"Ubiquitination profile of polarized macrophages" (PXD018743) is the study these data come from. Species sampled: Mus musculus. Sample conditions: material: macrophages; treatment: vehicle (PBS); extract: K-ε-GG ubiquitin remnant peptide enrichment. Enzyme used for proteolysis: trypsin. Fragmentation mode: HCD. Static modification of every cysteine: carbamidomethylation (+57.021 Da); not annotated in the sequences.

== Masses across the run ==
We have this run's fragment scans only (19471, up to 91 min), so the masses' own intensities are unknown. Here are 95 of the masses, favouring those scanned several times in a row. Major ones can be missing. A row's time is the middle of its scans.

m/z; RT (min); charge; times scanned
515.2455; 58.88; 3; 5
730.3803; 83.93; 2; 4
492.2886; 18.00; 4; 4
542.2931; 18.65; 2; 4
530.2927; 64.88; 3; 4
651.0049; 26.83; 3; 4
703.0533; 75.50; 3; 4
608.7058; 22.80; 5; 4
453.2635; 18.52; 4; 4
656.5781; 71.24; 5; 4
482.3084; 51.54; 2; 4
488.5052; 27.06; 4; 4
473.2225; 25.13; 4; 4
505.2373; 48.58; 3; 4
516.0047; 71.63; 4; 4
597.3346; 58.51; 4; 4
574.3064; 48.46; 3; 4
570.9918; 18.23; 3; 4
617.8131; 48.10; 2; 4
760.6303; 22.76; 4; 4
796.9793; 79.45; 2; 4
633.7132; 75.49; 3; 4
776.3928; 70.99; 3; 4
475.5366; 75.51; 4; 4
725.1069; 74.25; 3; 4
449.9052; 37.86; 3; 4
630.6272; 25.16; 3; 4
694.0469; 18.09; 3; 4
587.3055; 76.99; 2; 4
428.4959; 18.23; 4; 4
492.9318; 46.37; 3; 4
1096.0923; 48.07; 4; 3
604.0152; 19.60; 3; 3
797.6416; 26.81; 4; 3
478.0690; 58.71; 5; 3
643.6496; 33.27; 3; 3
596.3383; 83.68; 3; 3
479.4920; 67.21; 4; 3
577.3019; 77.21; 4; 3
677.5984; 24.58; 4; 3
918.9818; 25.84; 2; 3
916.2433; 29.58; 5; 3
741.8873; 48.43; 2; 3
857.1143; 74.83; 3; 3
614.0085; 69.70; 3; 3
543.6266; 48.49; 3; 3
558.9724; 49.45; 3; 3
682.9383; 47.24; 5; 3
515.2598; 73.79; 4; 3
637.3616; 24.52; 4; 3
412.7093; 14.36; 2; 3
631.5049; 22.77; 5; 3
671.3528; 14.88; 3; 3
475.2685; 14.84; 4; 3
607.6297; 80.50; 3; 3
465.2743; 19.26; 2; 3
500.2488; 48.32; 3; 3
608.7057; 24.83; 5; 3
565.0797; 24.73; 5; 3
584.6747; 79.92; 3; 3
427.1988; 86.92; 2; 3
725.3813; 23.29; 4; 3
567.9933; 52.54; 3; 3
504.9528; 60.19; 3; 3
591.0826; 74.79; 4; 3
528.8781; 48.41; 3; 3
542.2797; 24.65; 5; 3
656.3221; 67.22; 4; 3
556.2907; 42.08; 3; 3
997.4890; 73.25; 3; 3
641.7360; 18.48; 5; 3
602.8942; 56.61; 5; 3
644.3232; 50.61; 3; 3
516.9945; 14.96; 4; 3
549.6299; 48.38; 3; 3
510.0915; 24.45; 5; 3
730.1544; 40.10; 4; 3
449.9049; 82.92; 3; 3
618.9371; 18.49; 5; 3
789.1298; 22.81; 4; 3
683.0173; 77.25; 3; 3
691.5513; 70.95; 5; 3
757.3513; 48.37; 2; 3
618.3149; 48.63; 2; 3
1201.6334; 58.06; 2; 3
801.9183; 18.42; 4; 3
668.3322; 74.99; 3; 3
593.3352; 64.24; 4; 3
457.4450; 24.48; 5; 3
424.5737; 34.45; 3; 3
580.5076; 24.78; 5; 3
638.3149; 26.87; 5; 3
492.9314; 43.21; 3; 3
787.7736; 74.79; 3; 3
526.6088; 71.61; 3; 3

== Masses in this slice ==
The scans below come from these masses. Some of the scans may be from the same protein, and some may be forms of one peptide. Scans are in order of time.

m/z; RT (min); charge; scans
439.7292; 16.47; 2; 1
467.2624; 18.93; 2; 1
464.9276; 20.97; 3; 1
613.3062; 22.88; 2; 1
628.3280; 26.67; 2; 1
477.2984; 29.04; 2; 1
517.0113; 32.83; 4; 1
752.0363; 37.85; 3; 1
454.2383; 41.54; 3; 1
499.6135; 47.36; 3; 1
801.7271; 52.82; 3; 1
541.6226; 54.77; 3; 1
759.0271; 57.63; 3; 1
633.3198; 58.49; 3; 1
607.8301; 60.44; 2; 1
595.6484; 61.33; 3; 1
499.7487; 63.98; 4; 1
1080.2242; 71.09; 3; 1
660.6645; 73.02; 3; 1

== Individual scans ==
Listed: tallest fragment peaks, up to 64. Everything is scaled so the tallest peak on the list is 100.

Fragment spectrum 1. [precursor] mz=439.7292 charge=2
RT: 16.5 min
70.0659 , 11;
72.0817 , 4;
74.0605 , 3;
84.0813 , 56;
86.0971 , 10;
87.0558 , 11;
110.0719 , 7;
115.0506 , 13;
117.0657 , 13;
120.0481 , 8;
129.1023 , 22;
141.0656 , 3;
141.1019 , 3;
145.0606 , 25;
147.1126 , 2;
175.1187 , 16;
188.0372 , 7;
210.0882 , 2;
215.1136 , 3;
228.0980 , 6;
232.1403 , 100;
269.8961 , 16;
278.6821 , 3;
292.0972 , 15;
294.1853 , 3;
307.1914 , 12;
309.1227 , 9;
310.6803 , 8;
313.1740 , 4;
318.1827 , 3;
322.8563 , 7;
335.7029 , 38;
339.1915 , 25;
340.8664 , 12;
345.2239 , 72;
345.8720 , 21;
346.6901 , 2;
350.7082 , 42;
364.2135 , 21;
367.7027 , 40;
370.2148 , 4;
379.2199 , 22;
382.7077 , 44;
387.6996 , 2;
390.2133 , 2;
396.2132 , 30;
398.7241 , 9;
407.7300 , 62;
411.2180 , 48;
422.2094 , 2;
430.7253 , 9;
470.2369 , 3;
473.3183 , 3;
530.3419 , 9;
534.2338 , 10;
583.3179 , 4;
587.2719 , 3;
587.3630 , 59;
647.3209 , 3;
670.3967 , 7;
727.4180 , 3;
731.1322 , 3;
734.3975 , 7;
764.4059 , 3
Identified fragments: 232.14 (y2) | 345.22 (y3) | 407.73 (prec-CH4SO^2) | 587.36 (y4) | 367.70 (y5^2) | 335.70 (y5-CH4SO^2) | 396.21 (y6^2) | 145.06 (b2) | 364.21 (y6-CH4SO^2) | 175.12 (y1) | 292.10 (b3) | 117.07 (a2) | 534.23 (b4) | 86.10 (immonium L/I) | 430.73 (prec-H2O^2) | 670.40 (y5-CH4SO) | 734.40 (y5) | 228.10 (b3-CH4SO) | 583.32 (b5-CH4SO) | 470.24 (b4-CH4SO) | 647.32 (b5) | 294.19 (y4^2) | 727.42 (y6-CH4SO) | 215.11 (y2-NH3) | 387.70 (y6-NH3^2)
Suggested sequence: SGM(ox)K(gg)IGR, probability 99%
From: Small ribosomal subunit protein uS11 (Rps14, P62264)

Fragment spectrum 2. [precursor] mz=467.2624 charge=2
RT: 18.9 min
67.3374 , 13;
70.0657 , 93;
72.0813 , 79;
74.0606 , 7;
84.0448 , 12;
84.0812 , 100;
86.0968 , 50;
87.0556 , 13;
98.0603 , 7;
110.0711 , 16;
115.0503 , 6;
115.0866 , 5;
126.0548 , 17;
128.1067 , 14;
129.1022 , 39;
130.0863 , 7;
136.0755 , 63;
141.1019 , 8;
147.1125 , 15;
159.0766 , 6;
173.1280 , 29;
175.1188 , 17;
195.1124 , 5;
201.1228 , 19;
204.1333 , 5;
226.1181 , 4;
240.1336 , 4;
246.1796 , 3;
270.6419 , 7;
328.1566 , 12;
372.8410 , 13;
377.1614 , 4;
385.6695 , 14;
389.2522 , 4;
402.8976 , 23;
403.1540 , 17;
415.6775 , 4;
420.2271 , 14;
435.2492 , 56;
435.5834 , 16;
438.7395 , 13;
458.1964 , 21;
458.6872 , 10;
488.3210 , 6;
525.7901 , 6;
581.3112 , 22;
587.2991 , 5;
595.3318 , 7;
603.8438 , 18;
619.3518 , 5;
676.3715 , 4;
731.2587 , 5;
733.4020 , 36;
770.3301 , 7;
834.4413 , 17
Identified fragments: 84.08 (immonium K-NH3) | 72.08 (immonium V) | 129.10 (y1-H2O) | 733.40 (y6) | 173.13 (a2) | 201.12 (b2) | 834.44 (y7) | 147.11 (y1) | 130.09 (y1-NH3) | 74.06 (immonium T) | 488.32 (y3) | 619.35 (y4) | 240.13 (b3-H2O) | 676.37 (y5) | 246.18 (y2)
Suggested sequence: VTGGMK(gg)VK, probability 99%
From: Small ribosomal subunit protein uS11 (Rps14, P62264)

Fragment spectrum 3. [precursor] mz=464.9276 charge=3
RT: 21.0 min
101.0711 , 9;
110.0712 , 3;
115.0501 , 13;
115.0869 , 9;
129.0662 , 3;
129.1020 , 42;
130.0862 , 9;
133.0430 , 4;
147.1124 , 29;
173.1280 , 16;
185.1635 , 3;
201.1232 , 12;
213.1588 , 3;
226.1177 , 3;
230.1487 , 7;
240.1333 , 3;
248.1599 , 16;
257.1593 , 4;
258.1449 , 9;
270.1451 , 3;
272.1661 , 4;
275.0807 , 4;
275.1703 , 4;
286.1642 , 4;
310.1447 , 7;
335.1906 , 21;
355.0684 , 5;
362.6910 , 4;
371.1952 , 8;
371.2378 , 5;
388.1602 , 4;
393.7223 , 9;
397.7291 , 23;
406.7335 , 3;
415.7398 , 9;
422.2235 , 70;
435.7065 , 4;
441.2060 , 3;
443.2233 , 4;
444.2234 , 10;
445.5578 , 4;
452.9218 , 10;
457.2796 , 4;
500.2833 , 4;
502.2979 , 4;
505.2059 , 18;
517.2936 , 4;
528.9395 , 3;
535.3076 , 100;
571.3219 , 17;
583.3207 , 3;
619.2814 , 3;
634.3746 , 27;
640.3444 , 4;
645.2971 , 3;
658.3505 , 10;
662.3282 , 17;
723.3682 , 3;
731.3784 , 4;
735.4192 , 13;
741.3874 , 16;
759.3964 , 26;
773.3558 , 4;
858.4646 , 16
Identified fragments: 535.31 (y5) | 422.22 (y4) | 129.10 (y1-H2O) | 147.11 (y1) | 634.37 (y6) | 759.40 (b6) | 335.19 (y3) | 571.32 (b4) | 741.39 (b6-H2O) | 858.46 (b7) | 173.13 (internal TV-CO) | 248.16 (y2) | 735.42 (y7) | 201.12 (internal TV) | 658.35 (b5) | 130.09 (y1-NH3) | 371.20 (b6-H2O^2) | 230.15 (y2-H2O) | 371.24 (b2) | 500.28 (b3) | 286.16 (b4^2) | 517.29 (y5-H2O) | 443.22 (internal K(gg)EA) | 640.34 (b5-H2O) | 213.16 (internal VL) | 185.16 (internal VL-CO)
Suggested sequence: KK(gg)EASTVLSSTK, probability 60%; alternatively K(gg)KEASTVLSSTK, probability 40%
The site of the modification is ambiguous.
From: Myeloid cell nuclear differentiation antigen-like protein (Mndal, D0QMC3)

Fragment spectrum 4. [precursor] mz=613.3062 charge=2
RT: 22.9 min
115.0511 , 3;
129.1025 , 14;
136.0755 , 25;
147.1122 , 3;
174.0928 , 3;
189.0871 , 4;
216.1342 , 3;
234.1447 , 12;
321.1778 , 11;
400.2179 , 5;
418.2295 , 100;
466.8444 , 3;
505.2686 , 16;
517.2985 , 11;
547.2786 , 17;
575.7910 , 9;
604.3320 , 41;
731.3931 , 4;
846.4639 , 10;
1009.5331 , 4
Identified fragments: 418.23 (y4) | 604.33 (y6) | 136.08 (immonium Y) | 505.27 (y8^2) | 129.10 (y1-H2O) | 234.14 (y2) | 321.18 (y3) | 517.30 (y5) | 846.46 (y7) | 400.22 (y4-H2O) | 189.09 (a2) | 1009.53 (y8) | 147.11 (y1) | 216.13 (y2-H2O)
Suggested sequence: ESYK(gg)SVPSSK, probability 99%
From: Myeloid cell nuclear differentiation antigen-like protein (Mndal, D0QMC3) (or a close relative)

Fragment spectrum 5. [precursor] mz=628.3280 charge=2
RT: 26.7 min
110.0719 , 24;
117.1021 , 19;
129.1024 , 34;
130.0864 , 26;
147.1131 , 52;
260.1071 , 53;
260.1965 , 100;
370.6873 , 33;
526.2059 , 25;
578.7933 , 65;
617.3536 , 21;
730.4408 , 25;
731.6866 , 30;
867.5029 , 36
Identified fragments: 260.20 (y2) | 578.79 (y8^2) | 260.11 (b2) | 147.11 (y1) | 867.50 (y6) | 129.10 (y1-H2O) | 130.09 (y1-NH3) | 526.21 (b4) | 730.44 (y5) | 110.07 (immonium H) | 617.35 (y4)
Suggested sequence: VCEHIK(gg)DLK, probability 99%
From: Myeloid cell nuclear differentiation antigen-like protein (Mndal, D0QMC3) (or a close relative)

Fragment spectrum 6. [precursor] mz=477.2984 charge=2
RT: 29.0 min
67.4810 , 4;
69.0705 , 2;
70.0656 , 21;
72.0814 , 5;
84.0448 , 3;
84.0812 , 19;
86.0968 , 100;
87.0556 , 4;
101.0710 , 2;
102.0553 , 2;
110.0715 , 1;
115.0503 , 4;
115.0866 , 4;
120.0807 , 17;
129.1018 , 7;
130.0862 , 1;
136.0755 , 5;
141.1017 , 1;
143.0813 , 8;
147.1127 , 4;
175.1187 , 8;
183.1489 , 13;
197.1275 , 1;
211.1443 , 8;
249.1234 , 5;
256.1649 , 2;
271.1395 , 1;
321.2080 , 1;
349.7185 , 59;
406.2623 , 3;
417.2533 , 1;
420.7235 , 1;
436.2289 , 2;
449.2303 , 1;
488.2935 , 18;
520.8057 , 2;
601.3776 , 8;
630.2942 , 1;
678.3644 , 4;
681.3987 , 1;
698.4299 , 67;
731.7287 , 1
Identified fragments: 86.10 (immonium L/I) | 698.43 (y5) | 349.72 (y5^2) | 70.07 (immonium P) | 488.29 (y3) | 183.15 (internal IP-CO) | 211.14 (internal IP) | 143.08 (b2) | 175.12 (y1) | 601.38 (y4) | 115.09 (a2) | 406.26 (y6^2) | 256.16 (b3) | 681.40 (y5-NH3) | 417.25 (y2)
Suggested sequence: AAIPIAK(gg)R, probability 99%
From: Kelch-like protein 24 (Klhl24, Q8BRG6)

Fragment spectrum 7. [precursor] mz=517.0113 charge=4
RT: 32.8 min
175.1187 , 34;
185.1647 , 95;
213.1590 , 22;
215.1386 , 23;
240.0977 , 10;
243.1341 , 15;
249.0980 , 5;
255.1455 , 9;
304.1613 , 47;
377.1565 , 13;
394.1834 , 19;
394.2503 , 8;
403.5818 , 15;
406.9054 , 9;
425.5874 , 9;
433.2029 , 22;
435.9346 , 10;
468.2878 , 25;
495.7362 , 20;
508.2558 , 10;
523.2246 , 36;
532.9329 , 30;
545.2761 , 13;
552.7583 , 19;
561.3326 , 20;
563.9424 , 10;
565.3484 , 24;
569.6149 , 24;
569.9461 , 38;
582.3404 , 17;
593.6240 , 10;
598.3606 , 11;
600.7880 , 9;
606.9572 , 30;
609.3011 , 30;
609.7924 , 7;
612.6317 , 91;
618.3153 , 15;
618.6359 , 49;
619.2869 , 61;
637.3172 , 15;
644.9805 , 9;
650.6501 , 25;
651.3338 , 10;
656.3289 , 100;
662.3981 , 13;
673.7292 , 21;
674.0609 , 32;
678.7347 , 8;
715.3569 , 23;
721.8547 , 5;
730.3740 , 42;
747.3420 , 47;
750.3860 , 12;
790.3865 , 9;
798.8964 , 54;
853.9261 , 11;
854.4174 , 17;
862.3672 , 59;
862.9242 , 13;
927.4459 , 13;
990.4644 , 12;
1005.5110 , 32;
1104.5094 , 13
Identified fragments: 523.22 (b6) | 175.12 (y1) | 1005.51 (y7) | 715.36 (y11^2) | 394.18 (b5)
Suggested sequence: HGAGAEISTVHPEQYAK(gg)R, probability 90%
From: Phosphatidylinositol 5-phosphate 4-kinase type-2 gamma (Pip4k2c, Q91XU3)

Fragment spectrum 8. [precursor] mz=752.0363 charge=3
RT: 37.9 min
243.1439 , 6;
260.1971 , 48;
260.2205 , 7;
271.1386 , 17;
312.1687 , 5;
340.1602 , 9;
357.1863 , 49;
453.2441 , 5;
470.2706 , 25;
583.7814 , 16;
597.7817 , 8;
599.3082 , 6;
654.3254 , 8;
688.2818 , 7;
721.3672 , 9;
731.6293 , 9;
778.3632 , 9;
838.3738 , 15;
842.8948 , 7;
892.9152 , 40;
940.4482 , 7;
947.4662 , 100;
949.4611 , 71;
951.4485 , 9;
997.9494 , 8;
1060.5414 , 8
Identified fragments: 947.47 (y9) | 949.46 (y17^2) | 357.19 (b2) | 260.20 (y2) | 892.92 (y16^2) | 470.27 (b3) | 778.36 (y14^2) | 721.37 (y7) | 340.16 (b2-NH3) | 1060.54 (y10) | 997.95 (b17^2) | 597.78 (b9^2) | 654.33 (b10^2) | 940.45 (b16^2) | 599.31 (y11^2) | 453.24 (b3-NH3)
Suggested sequence: NK(gg)LTQDQDHLPETSGTDIK, probability 99%
From: Myeloid cell nuclear differentiation antigen-like protein (Mndal, D0QMC3)

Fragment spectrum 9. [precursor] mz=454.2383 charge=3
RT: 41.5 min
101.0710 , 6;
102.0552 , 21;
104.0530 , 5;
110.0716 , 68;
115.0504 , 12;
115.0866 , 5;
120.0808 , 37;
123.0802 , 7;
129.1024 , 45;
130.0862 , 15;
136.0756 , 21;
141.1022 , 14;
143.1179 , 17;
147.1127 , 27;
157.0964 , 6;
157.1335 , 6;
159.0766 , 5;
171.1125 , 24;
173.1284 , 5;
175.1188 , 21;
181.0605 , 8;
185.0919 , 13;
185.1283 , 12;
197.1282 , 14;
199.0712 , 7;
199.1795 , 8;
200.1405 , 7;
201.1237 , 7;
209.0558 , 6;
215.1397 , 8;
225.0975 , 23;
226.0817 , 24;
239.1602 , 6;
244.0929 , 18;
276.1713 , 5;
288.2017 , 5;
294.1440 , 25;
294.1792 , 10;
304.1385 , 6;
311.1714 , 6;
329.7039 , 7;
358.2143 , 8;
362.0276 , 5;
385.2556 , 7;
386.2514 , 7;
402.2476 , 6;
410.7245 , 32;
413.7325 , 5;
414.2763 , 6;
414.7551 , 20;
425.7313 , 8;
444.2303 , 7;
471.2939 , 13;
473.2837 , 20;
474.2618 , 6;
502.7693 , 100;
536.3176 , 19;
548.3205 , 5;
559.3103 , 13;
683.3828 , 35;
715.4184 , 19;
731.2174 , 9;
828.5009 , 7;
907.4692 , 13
Identified fragments: 502.77 (y7^2) | 110.07 (immonium H) | 129.10 (y1-H2O) | 120.08 (immonium F) | 683.38 (y4) | 410.72 (y5^2) | 147.11 (y1) | 226.08 (b2-H2O) | 225.10 (internal SH) | 102.06 (a1) | 536.32 (y3) | 244.09 (b2) | 130.09 (y1-NH3) | 907.47 (y6) | 185.09 (internal PS) | 559.31 (y8^2) | 294.18 (y2) | 157.10 (internal PS-CO) | 276.17 (y2-H2O)
Suggested sequence: ENLPSHFK(gg)FK, probability 99%
From: Phosphatidylinositol 5-phosphate 4-kinase type-2 gamma (Pip4k2c, Q91XU3)

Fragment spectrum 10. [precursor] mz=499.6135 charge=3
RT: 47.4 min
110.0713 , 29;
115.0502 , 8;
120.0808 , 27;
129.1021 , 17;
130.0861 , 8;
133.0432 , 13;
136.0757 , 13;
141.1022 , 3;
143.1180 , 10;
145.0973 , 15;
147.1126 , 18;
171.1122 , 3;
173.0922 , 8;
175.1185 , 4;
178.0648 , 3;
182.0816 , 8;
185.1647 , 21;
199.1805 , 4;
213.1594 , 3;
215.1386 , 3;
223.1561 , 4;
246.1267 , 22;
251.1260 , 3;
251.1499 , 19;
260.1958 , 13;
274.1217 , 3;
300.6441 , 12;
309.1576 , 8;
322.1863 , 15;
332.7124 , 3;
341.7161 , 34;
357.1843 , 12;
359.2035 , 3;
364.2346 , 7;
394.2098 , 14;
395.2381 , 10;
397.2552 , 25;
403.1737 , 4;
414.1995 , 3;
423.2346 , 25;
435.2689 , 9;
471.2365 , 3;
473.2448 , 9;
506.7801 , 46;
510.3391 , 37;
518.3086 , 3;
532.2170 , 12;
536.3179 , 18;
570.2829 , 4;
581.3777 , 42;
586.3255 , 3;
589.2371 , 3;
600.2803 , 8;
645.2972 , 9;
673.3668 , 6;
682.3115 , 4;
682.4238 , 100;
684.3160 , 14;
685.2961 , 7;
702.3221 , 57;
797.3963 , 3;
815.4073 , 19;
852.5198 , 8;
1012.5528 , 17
Identified fragments: 682.42 (y6) | 702.32 (b5) | 581.38 (y5) | 510.34 (y4) | 341.72 (y6^2) | 110.07 (immonium H) | 397.26 (y3) | 423.23 (internal TALH) | 251.15 (internal LH) | 815.41 (b6) | 147.11 (y1) | 129.10 (y1-H2O) | 322.19 (internal ALH) | 145.10 (internal TA-CO) | 684.32 (b5-H2O) | 133.04 (a1) | 260.20 (y2) | 532.22 (b3) | 143.12 (internal LG-CO) | 435.27 (internal ALHI) | 645.30 (b4) | 173.09 (internal TA) | 130.09 (y1-NH3) | 685.30 (b5-NH3) | 364.23 (internal LHI) | 403.17 (b2) | 223.16 (internal LH-CO) | 215.14 (internal IT) | 797.40 (b6-H2O) | 171.11 (internal LG) | 332.71 (y6-H2O^2)
Suggested sequence: CK(gg)ELGITALHIK, probability 99%
From: Small ribosomal subunit protein uS11 (Rps14, P62264)

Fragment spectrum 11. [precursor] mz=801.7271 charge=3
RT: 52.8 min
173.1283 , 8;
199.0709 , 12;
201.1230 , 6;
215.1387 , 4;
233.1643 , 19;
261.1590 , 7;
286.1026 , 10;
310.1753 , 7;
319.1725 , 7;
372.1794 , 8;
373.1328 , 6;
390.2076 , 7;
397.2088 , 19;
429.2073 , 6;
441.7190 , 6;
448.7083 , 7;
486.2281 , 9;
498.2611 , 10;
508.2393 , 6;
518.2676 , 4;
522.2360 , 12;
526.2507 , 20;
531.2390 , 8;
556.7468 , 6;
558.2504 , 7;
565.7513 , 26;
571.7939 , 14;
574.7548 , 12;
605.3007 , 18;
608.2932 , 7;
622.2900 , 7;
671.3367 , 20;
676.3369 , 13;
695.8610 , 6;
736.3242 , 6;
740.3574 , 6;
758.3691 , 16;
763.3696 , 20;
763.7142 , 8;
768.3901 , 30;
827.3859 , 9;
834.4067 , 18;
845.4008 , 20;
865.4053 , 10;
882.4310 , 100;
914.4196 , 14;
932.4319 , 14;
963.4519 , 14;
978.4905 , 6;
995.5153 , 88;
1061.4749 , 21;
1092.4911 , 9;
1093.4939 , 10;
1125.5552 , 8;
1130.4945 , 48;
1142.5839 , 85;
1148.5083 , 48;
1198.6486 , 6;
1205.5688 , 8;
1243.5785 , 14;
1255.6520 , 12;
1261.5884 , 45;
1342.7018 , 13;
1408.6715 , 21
Identified fragments: 882.43 (y6) | 995.52 (y7) | 1142.58 (y8) | 1148.51 (b11) | 1130.49 (b11-H2O) | 1261.59 (b12) | 768.39 (y5) | 565.75 (b11-H2O^2) | 1408.67 (b13) | 1061.47 (b10) | 526.25 (y4) | 845.40 (b8) | 671.34 (b6) | 397.21 (y3) | 233.16 (internal LF-CO) | 758.37 (b7) | 571.79 (y8^2) | 932.43 (b9) | 914.42 (b9-H2O) | 1243.58 (b12-H2O) | 1342.70 (y10) | 522.24 (b10-H2O^2) | 574.75 (b11^2) | 865.41 (y6-NH3) | 498.26 (y7^2) | 486.23 (internal NK(gg)E) | 827.39 (b8-H2O) | 1125.56 (y8-NH3) | 531.24 (b10^2) | 173.13 (internal LS-CO) | 261.16 (internal LF) | 310.18 (y2) | 558.25 (b5) | 622.29 (b12-H2O^2) | 201.12 (internal LS) | 441.72 (y6^2) | 740.36 (b7-H2O) | 373.13 (internal QDE) | 508.24 (y4-H2O) | 978.49 (y7-NH3) | 429.21 (b4)
Suggested sequence: KGQDELSSSESLFINK(gg)ESYK, probability 99%
From: Myeloid cell nuclear differentiation antigen-like protein (Mndal, D0QMC3) (or a close relative)

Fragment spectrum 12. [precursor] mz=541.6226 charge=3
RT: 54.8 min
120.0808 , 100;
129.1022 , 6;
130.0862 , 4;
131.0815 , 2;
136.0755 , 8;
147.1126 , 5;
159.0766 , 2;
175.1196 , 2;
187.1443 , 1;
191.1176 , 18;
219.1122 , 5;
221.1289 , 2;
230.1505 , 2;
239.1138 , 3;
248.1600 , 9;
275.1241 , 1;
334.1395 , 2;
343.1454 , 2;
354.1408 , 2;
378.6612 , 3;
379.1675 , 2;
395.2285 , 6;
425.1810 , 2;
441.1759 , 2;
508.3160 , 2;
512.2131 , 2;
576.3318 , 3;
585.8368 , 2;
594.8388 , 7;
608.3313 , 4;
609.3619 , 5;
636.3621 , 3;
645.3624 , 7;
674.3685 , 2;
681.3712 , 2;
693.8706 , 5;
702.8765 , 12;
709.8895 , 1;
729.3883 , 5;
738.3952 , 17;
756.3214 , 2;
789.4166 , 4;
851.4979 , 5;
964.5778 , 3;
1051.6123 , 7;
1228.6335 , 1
Identified fragments: 120.08 (immonium F) | 191.12 (a2) | 738.40 (y12^2) | 702.88 (y11^2) | 248.16 (y2) | 645.36 (y10^2) | 1051.61 (y8) | 594.84 (y9^2) | 129.10 (y1-H2O) | 395.23 (y3) | 147.11 (y1) | 219.11 (b2) | 609.36 (y5) | 729.39 (y12-H2O^2) | 851.50 (y6) | 693.87 (y11-H2O^2) | 130.09 (y1-NH3) | 964.58 (y7) | 636.36 (y10-H2O^2) | 239.11 (internal TH) | 508.32 (y4) | 230.15 (y2-H2O) | 585.84 (y9-H2O^2) | 334.14 (b3) | 354.14 (internal DTH) | 1228.63 (b10)
Suggested sequence: FADTHSLK(gg)TLFTK, probability 99%
From: Kelch-like protein 24 (Klhl24, Q8BRG6)

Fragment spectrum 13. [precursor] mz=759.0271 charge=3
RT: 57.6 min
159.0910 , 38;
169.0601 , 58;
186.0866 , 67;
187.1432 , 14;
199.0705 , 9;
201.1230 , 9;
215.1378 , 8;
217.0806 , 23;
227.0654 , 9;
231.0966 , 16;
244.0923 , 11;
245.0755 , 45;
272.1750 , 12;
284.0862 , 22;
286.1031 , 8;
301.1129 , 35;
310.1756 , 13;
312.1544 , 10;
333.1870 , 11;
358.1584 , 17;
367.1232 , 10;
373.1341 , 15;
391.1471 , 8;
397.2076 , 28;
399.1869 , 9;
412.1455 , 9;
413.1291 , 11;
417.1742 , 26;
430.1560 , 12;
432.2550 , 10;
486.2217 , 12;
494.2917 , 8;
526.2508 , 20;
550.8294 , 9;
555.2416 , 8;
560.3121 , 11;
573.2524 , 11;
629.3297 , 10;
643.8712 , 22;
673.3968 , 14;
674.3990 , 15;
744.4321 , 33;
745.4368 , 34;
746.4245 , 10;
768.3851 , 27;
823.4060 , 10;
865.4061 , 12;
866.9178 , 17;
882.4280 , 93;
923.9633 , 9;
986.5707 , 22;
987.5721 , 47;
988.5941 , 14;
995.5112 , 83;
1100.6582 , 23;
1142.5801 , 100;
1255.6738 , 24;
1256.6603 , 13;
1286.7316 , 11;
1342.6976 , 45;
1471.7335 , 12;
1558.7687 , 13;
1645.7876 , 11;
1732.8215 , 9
Against scan 11, the neutral mass is about 128.10 Da lighter. Shared peaks include scan 11's y2, y3, y4, y5, y6, y7, y8 and y10. Moved by the same mass: that scan's b4 to 301.11 (b3 here), b5 to 430.16 (b4 here).
Identified fragments: 1142.58 (y8) | 882.43 (y6) | 995.51 (y7) | 186.09 (b2) | 169.06 (b2-NH3) | 245.08 (internal DE) | 1342.70 (y10) | 301.11 (b3) | 397.21 (y3) | 768.39 (y5) | 1255.67 (y9) | 217.08 (internal SE) | 284.09 (b3-NH3) | 526.25 (y4) | 866.92 (y14^2) | 358.16 (internal DEL) | 373.13 (internal QDE) | 310.18 (y2) | 1558.77 (y12) | 1471.73 (y11) | 430.16 (b4) | 865.41 (y6-NH3) | 244.09 (internal QD) | 413.13 (b4-NH3) | 1645.79 (y13) | 823.41 (y13^2) | 201.12 (internal LS) | 412.15 (b4-H2O) | 199.07 (internal SE-H2O) | 227.07 (internal DE-H2O) | 1732.82 (y14) | 391.15 (internal SSSE)
Suggested sequence: GQDELSSSESLFINK(gg)ESYK, probability 99%
From: Myeloid cell nuclear differentiation antigen-like protein (Mndal, D0QMC3) (or a close relative)

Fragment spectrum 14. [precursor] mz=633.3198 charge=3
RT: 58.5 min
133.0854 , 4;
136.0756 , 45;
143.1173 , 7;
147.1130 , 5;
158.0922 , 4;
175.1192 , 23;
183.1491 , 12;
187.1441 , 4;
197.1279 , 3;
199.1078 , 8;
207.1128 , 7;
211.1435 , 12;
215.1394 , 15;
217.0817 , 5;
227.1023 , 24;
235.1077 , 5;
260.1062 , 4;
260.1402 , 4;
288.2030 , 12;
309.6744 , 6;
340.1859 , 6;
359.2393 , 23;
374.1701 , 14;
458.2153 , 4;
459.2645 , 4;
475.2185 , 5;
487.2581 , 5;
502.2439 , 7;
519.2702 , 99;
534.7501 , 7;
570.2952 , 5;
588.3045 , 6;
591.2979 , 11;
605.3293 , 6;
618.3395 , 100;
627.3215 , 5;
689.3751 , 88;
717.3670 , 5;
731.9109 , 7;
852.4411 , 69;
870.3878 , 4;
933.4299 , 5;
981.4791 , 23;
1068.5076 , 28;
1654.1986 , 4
Identified fragments: 618.34 (y5) | 519.27 (y4) | 689.38 (y6) | 852.44 (y7) | 136.08 (immonium Y) | 1068.51 (y9) | 227.10 (internal PE) | 981.48 (y8) | 175.12 (y1) | 359.24 (y3) | 374.17 (internal PEF) | 183.15 (a2) | 288.20 (y2) | 211.14 (b2) | 199.11 (internal PE-CO) | 502.24 (y4-NH3) | 207.11 (internal YA-CO) | 340.19 (b3) | 588.30 (b5) | 309.67 (y5^2) | 235.11 (internal YA) | 487.26 (b4) | 475.22 (internal PEFT) | 570.30 (b5-H2O) | 217.08 (internal SE) | 627.32 (prec-H2O^3) | 260.14 (y4^2) | 158.09 (y1-NH3) | 260.11 (internal VC)
Suggested sequence: LPEFTK(gg)SEYAVCALR, probability 99%
From: Kelch-like protein 24 (Klhl24, Q8BRG6)

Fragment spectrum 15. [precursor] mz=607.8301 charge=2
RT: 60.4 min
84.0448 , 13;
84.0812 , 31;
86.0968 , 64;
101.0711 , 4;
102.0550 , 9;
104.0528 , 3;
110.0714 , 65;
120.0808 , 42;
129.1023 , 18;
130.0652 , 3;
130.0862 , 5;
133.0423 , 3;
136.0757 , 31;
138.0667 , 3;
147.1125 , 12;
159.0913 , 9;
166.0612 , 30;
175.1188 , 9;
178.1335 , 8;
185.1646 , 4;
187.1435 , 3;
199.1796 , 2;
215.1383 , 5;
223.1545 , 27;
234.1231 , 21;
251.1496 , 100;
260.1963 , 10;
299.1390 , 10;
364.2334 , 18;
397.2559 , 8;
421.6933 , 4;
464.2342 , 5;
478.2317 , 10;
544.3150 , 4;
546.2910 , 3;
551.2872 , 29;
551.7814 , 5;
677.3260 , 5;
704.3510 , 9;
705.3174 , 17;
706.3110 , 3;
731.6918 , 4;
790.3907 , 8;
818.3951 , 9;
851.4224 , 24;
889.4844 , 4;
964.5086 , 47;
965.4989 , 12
Identified fragments: 251.15 (b2) | 110.07 (immonium H) | 86.10 (immonium L/I) | 964.51 (y7) | 120.08 (immonium F) | 84.08 (immonium K-NH3) | 551.29 (y8^2) | 223.15 (a2) | 851.42 (y6) | 129.10 (y1-H2O) | 364.23 (b3) | 147.11 (y1) | 478.23 (b7^2) | 260.20 (y2) | 818.40 (b6) | 704.35 (y5) | 397.26 (y3) | 130.09 (y1-NH3) | 544.32 (y4) | 133.04 (immonium C(cam))
Suggested sequence: LHLFCFHLK, probability 99%
From: Myeloid cell nuclear differentiation antigen-like protein (Mndal, D0QMC3) (or a close relative)

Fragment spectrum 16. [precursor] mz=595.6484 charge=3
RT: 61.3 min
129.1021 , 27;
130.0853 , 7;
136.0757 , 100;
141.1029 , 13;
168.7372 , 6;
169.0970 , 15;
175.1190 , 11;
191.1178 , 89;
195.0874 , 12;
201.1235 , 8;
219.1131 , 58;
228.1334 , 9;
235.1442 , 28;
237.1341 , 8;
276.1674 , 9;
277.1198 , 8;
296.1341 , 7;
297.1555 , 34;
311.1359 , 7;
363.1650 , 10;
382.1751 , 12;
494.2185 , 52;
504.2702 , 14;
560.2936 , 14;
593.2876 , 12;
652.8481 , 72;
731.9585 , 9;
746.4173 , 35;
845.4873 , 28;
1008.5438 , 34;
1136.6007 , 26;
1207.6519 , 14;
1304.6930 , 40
Identified fragments: 136.08 (immonium Y) | 191.12 (a2) | 652.85 (y10^2) | 219.11 (b2) | 1304.69 (y10) | 746.42 (y5) | 297.16 (internal PAQ) | 1008.54 (y7) | 845.49 (y6) | 1136.60 (y8) | 169.10 (internal PA) | 504.27 (y4) | 560.29 (b5-H2O) | 1207.65 (y9) | 141.10 (internal PA-CO) | 382.18 (b3) | 175.12 (y1) | 363.17 (internal AQY) | 276.17 (y2) | 201.12 (internal VT) | 311.14 (internal FY)
Suggested sequence: AFYVPAQYVK(gg)EVTR, probability 99%
From: Rho GTPase-activating protein 12 (Arhgap12, Q8C0D4)

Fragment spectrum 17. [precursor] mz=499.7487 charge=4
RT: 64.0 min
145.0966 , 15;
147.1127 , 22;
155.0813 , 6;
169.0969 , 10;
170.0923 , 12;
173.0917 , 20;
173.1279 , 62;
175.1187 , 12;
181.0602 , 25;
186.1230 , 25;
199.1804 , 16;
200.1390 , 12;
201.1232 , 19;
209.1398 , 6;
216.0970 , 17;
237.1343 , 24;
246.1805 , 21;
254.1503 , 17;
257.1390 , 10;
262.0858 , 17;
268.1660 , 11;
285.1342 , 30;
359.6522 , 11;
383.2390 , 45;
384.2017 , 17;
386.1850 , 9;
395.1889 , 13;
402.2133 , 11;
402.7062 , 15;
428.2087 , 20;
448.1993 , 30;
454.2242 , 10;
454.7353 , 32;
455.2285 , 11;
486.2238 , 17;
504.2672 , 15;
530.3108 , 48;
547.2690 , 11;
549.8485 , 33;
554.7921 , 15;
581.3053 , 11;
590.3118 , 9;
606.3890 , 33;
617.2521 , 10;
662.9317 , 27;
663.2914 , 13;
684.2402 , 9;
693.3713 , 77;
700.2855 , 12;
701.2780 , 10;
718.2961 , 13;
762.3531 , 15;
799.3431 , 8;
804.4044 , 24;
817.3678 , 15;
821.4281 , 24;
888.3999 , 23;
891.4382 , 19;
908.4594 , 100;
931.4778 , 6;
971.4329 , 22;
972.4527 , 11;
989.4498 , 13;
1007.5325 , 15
Identified fragments: 908.46 (y7) | 693.37 (y5) | 173.13 (internal TV-CO) | 530.31 (y4) | 383.24 (y3) | 454.74 (y7^2) | 448.20 (internal YFH) | 285.13 (internal FH) | 821.43 (y6) | 804.40 (y6-NH3) | 237.13 (internal HV) | 888.40 (b8) | 147.11 (y1) | 971.43 (b9-H2O) | 246.18 (y2) | 173.09 (internal AT) | 201.12 (internal TV) | 891.44 (y7-NH3) | 216.10 (internal SQ) | 384.20 (internal FHV) | 262.09 (b2) | 486.22 (b9-H2O^2) | 504.27 (y8^2) | 402.71 (y6-NH3^2) | 1007.53 (y8) | 554.79 (y9^2) | 817.37 (b7) | 145.10 (internal AT-CO) | 718.30 (b6) | 989.45 (b9) | 700.29 (b6-H2O) | 581.31 (y10-H2O^2) | 359.65 (b6^2) | 547.27 (internal YFHV) | 617.25 (b5) | 701.28 (b6-NH3) | 257.14 (internal FH-CO) | 590.31 (y10^2) | 209.14 (internal HV-CO) | 155.08 (internal AT-H2O)
Suggested sequence: NM(ox)FHATVATVSQYFHVK, probability 99%
From: Myeloid cell nuclear differentiation antigen-like protein (Mndal, D0QMC3) (or a close relative)

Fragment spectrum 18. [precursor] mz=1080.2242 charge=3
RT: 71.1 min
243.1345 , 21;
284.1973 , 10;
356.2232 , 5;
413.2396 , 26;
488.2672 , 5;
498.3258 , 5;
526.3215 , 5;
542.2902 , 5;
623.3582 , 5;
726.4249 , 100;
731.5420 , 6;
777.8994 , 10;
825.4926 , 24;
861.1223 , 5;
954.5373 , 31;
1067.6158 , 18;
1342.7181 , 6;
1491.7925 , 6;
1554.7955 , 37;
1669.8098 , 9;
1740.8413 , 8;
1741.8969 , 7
Identified fragments: 726.42 (y6) | 1554.80 (y13) | 954.54 (y8) | 413.24 (b4) | 825.49 (y7) | 243.13 (internal LE) | 1067.62 (y9) | 777.90 (y13^2) | 284.20 (b3) | 1669.81 (y14) | 1740.84 (y15) | 1342.72 (y11) | 498.33 (a5) | 526.32 (b5) | 542.29 (internal LK(gg)AD)
Suggested sequence: GILEINETSSVLK(gg)ADPDQM(ox)IEVPNNIIR, probability 90%
From: Myeloid cell nuclear differentiation antigen-like protein (Mndal, D0QMC3)

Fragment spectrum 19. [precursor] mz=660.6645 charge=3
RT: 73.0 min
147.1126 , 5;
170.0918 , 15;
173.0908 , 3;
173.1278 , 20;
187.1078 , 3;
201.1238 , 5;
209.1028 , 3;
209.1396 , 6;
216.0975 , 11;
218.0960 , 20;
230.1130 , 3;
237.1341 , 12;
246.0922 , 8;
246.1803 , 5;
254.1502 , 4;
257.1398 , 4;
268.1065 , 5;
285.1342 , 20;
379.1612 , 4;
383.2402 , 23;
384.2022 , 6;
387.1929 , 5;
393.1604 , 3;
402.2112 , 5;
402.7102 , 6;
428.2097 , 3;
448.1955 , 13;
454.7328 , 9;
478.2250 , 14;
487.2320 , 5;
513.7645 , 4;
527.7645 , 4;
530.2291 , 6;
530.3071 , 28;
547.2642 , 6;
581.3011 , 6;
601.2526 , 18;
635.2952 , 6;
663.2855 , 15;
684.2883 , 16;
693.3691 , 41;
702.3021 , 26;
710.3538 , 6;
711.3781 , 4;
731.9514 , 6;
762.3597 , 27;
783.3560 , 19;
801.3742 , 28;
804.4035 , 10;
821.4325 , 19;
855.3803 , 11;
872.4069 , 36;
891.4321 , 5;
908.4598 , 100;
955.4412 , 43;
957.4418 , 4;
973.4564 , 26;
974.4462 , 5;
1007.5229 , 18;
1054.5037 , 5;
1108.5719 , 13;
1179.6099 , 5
Against scan 17, the neutral mass is about 15.99 Da lighter. Shared peaks include that scan's y2, y3, y4, y5, y6, y7, y7^2 and y8. Moved by the same mass: scan 17's b2 to 246.09, b5 to 601.25, b6 to 702.30, b7 to 801.37, b8 to 872.41.
Identified fragments: 908.46 (y7) | 955.44 (b9-H2O) | 693.37 (y5) | 872.41 (b8) | 530.31 (y4) | 801.37 (b7) | 702.30 (b6) | 973.46 (b9) | 383.24 (y3) | 218.10 (a2) | 285.13 (internal FH) | 173.13 (internal TV-CO) | 783.36 (b7-H2O) | 821.43 (y6) | 601.25 (b5) | 1007.52 (y8) | 684.29 (b6-H2O) | 478.23 (b9-H2O^2) | 1108.57 (y9) | 448.20 (internal YFH) | 237.13 (internal HV) | 216.10 (internal SQ) | 855.38 (b8-NH3) | 804.40 (y6-NH3) | 454.73 (y7^2) | 246.09 (b2) | 384.20 (internal FHV) | 209.14 (internal HV-CO) | 402.71 (y6-NH3^2) | 547.26 (internal YFHV) | 581.30 (y10-H2O^2) | 635.30 (b12-H2O^2) | 487.23 (b9^2) | 147.11 (y1) | 1054.50 (b10-H2O) | 1179.61 (y10) | 246.18 (y2) | 201.12 (internal TV) | 891.43 (y7-NH3) | 257.14 (y4-NH3^2) | 527.76 (b10-H2O^2) | 379.16 (internal SQY) | 187.11 (internal VS) | 209.10 (internal HA) | 393.16 (b3) | 173.09 (internal AT)
Suggested sequence: NMFHATVATVSQYFHVK, probability 99%
From: Myeloid cell nuclear differentiation antigen-like protein (Mndal, D0QMC3) (or a close relative)

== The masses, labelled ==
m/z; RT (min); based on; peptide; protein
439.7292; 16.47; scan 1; SGM(ox)K(gg)IGR; Rps14
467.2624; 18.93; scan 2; VTGGMK(gg)VK; Rps14
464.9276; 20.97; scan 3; KK(gg)EASTVLSSTK (site uncertain); Mndal
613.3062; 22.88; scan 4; ESYK(gg)SVPSSK; Mndal (or a close relative)
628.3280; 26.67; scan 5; VCEHIK(gg)DLK; Mndal (or a close relative)
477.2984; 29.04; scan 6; AAIPIAK(gg)R; Klhl24
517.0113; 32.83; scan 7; HGAGAEISTVHPEQYAK(gg)R; Pip4k2c
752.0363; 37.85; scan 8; NK(gg)LTQDQDHLPETSGTDIK; Mndal
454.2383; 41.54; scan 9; ENLPSHFK(gg)FK; Pip4k2c
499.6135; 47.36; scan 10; CK(gg)ELGITALHIK; Rps14
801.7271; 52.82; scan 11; KGQDELSSSESLFINK(gg)ESYK; Mndal (or a close relative)
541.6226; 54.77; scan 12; FADTHSLK(gg)TLFTK; Klhl24
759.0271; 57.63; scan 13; GQDELSSSESLFINK(gg)ESYK; Mndal (or a close relative)
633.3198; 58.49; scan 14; LPEFTK(gg)SEYAVCALR; Klhl24
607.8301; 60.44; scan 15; LHLFCFHLK; Mndal (or a close relative)
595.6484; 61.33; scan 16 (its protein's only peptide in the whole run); AFYVPAQYVK(gg)EVTR; Arhgap12 (rests on one peptide)
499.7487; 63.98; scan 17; NM(ox)FHATVATVSQYFHVK; Mndal (or a close relative)
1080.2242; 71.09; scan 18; GILEINETSSVLK(gg)ADPDQM(ox)IEVPNNIIR; Mndal
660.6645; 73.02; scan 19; NMFHATVATVSQYFHVK; Mndal (or a close relative)

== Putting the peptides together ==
- Scans 1, 2 and 10: 3 peptides of Small ribosomal subunit protein uS11 (Rps14, P62264). These scans cover residues 56-63, 85-96 and 122-128 of its 151 residues.
- Scans 3, 4, 5, 8, 11, 13, 15, 17, 18 and 19: 9 peptides of Myeloid cell nuclear differentiation antigen-like protein (Mndal, D0QMC3). These scans cover residues 67-75, 103-128, 143-161, 337-353, 379-406, 472-480 and 506-517 of its 538 residues. 6 of the peptides could also come from a close relative.
- Scans 6, 12 and 14: 3 peptides of Kelch-like protein 24 (Klhl24, Q8BRG6). These scans cover residues 174-186, 348-362 and 486-493 of its 600 residues.
- Scans 7 and 9: 2 peptides of Phosphatidylinositol 5-phosphate 4-kinase type-2 gamma (Pip4k2c, Q91XU3). These scans cover residues 92-101 and 394-411 of its 421 residues.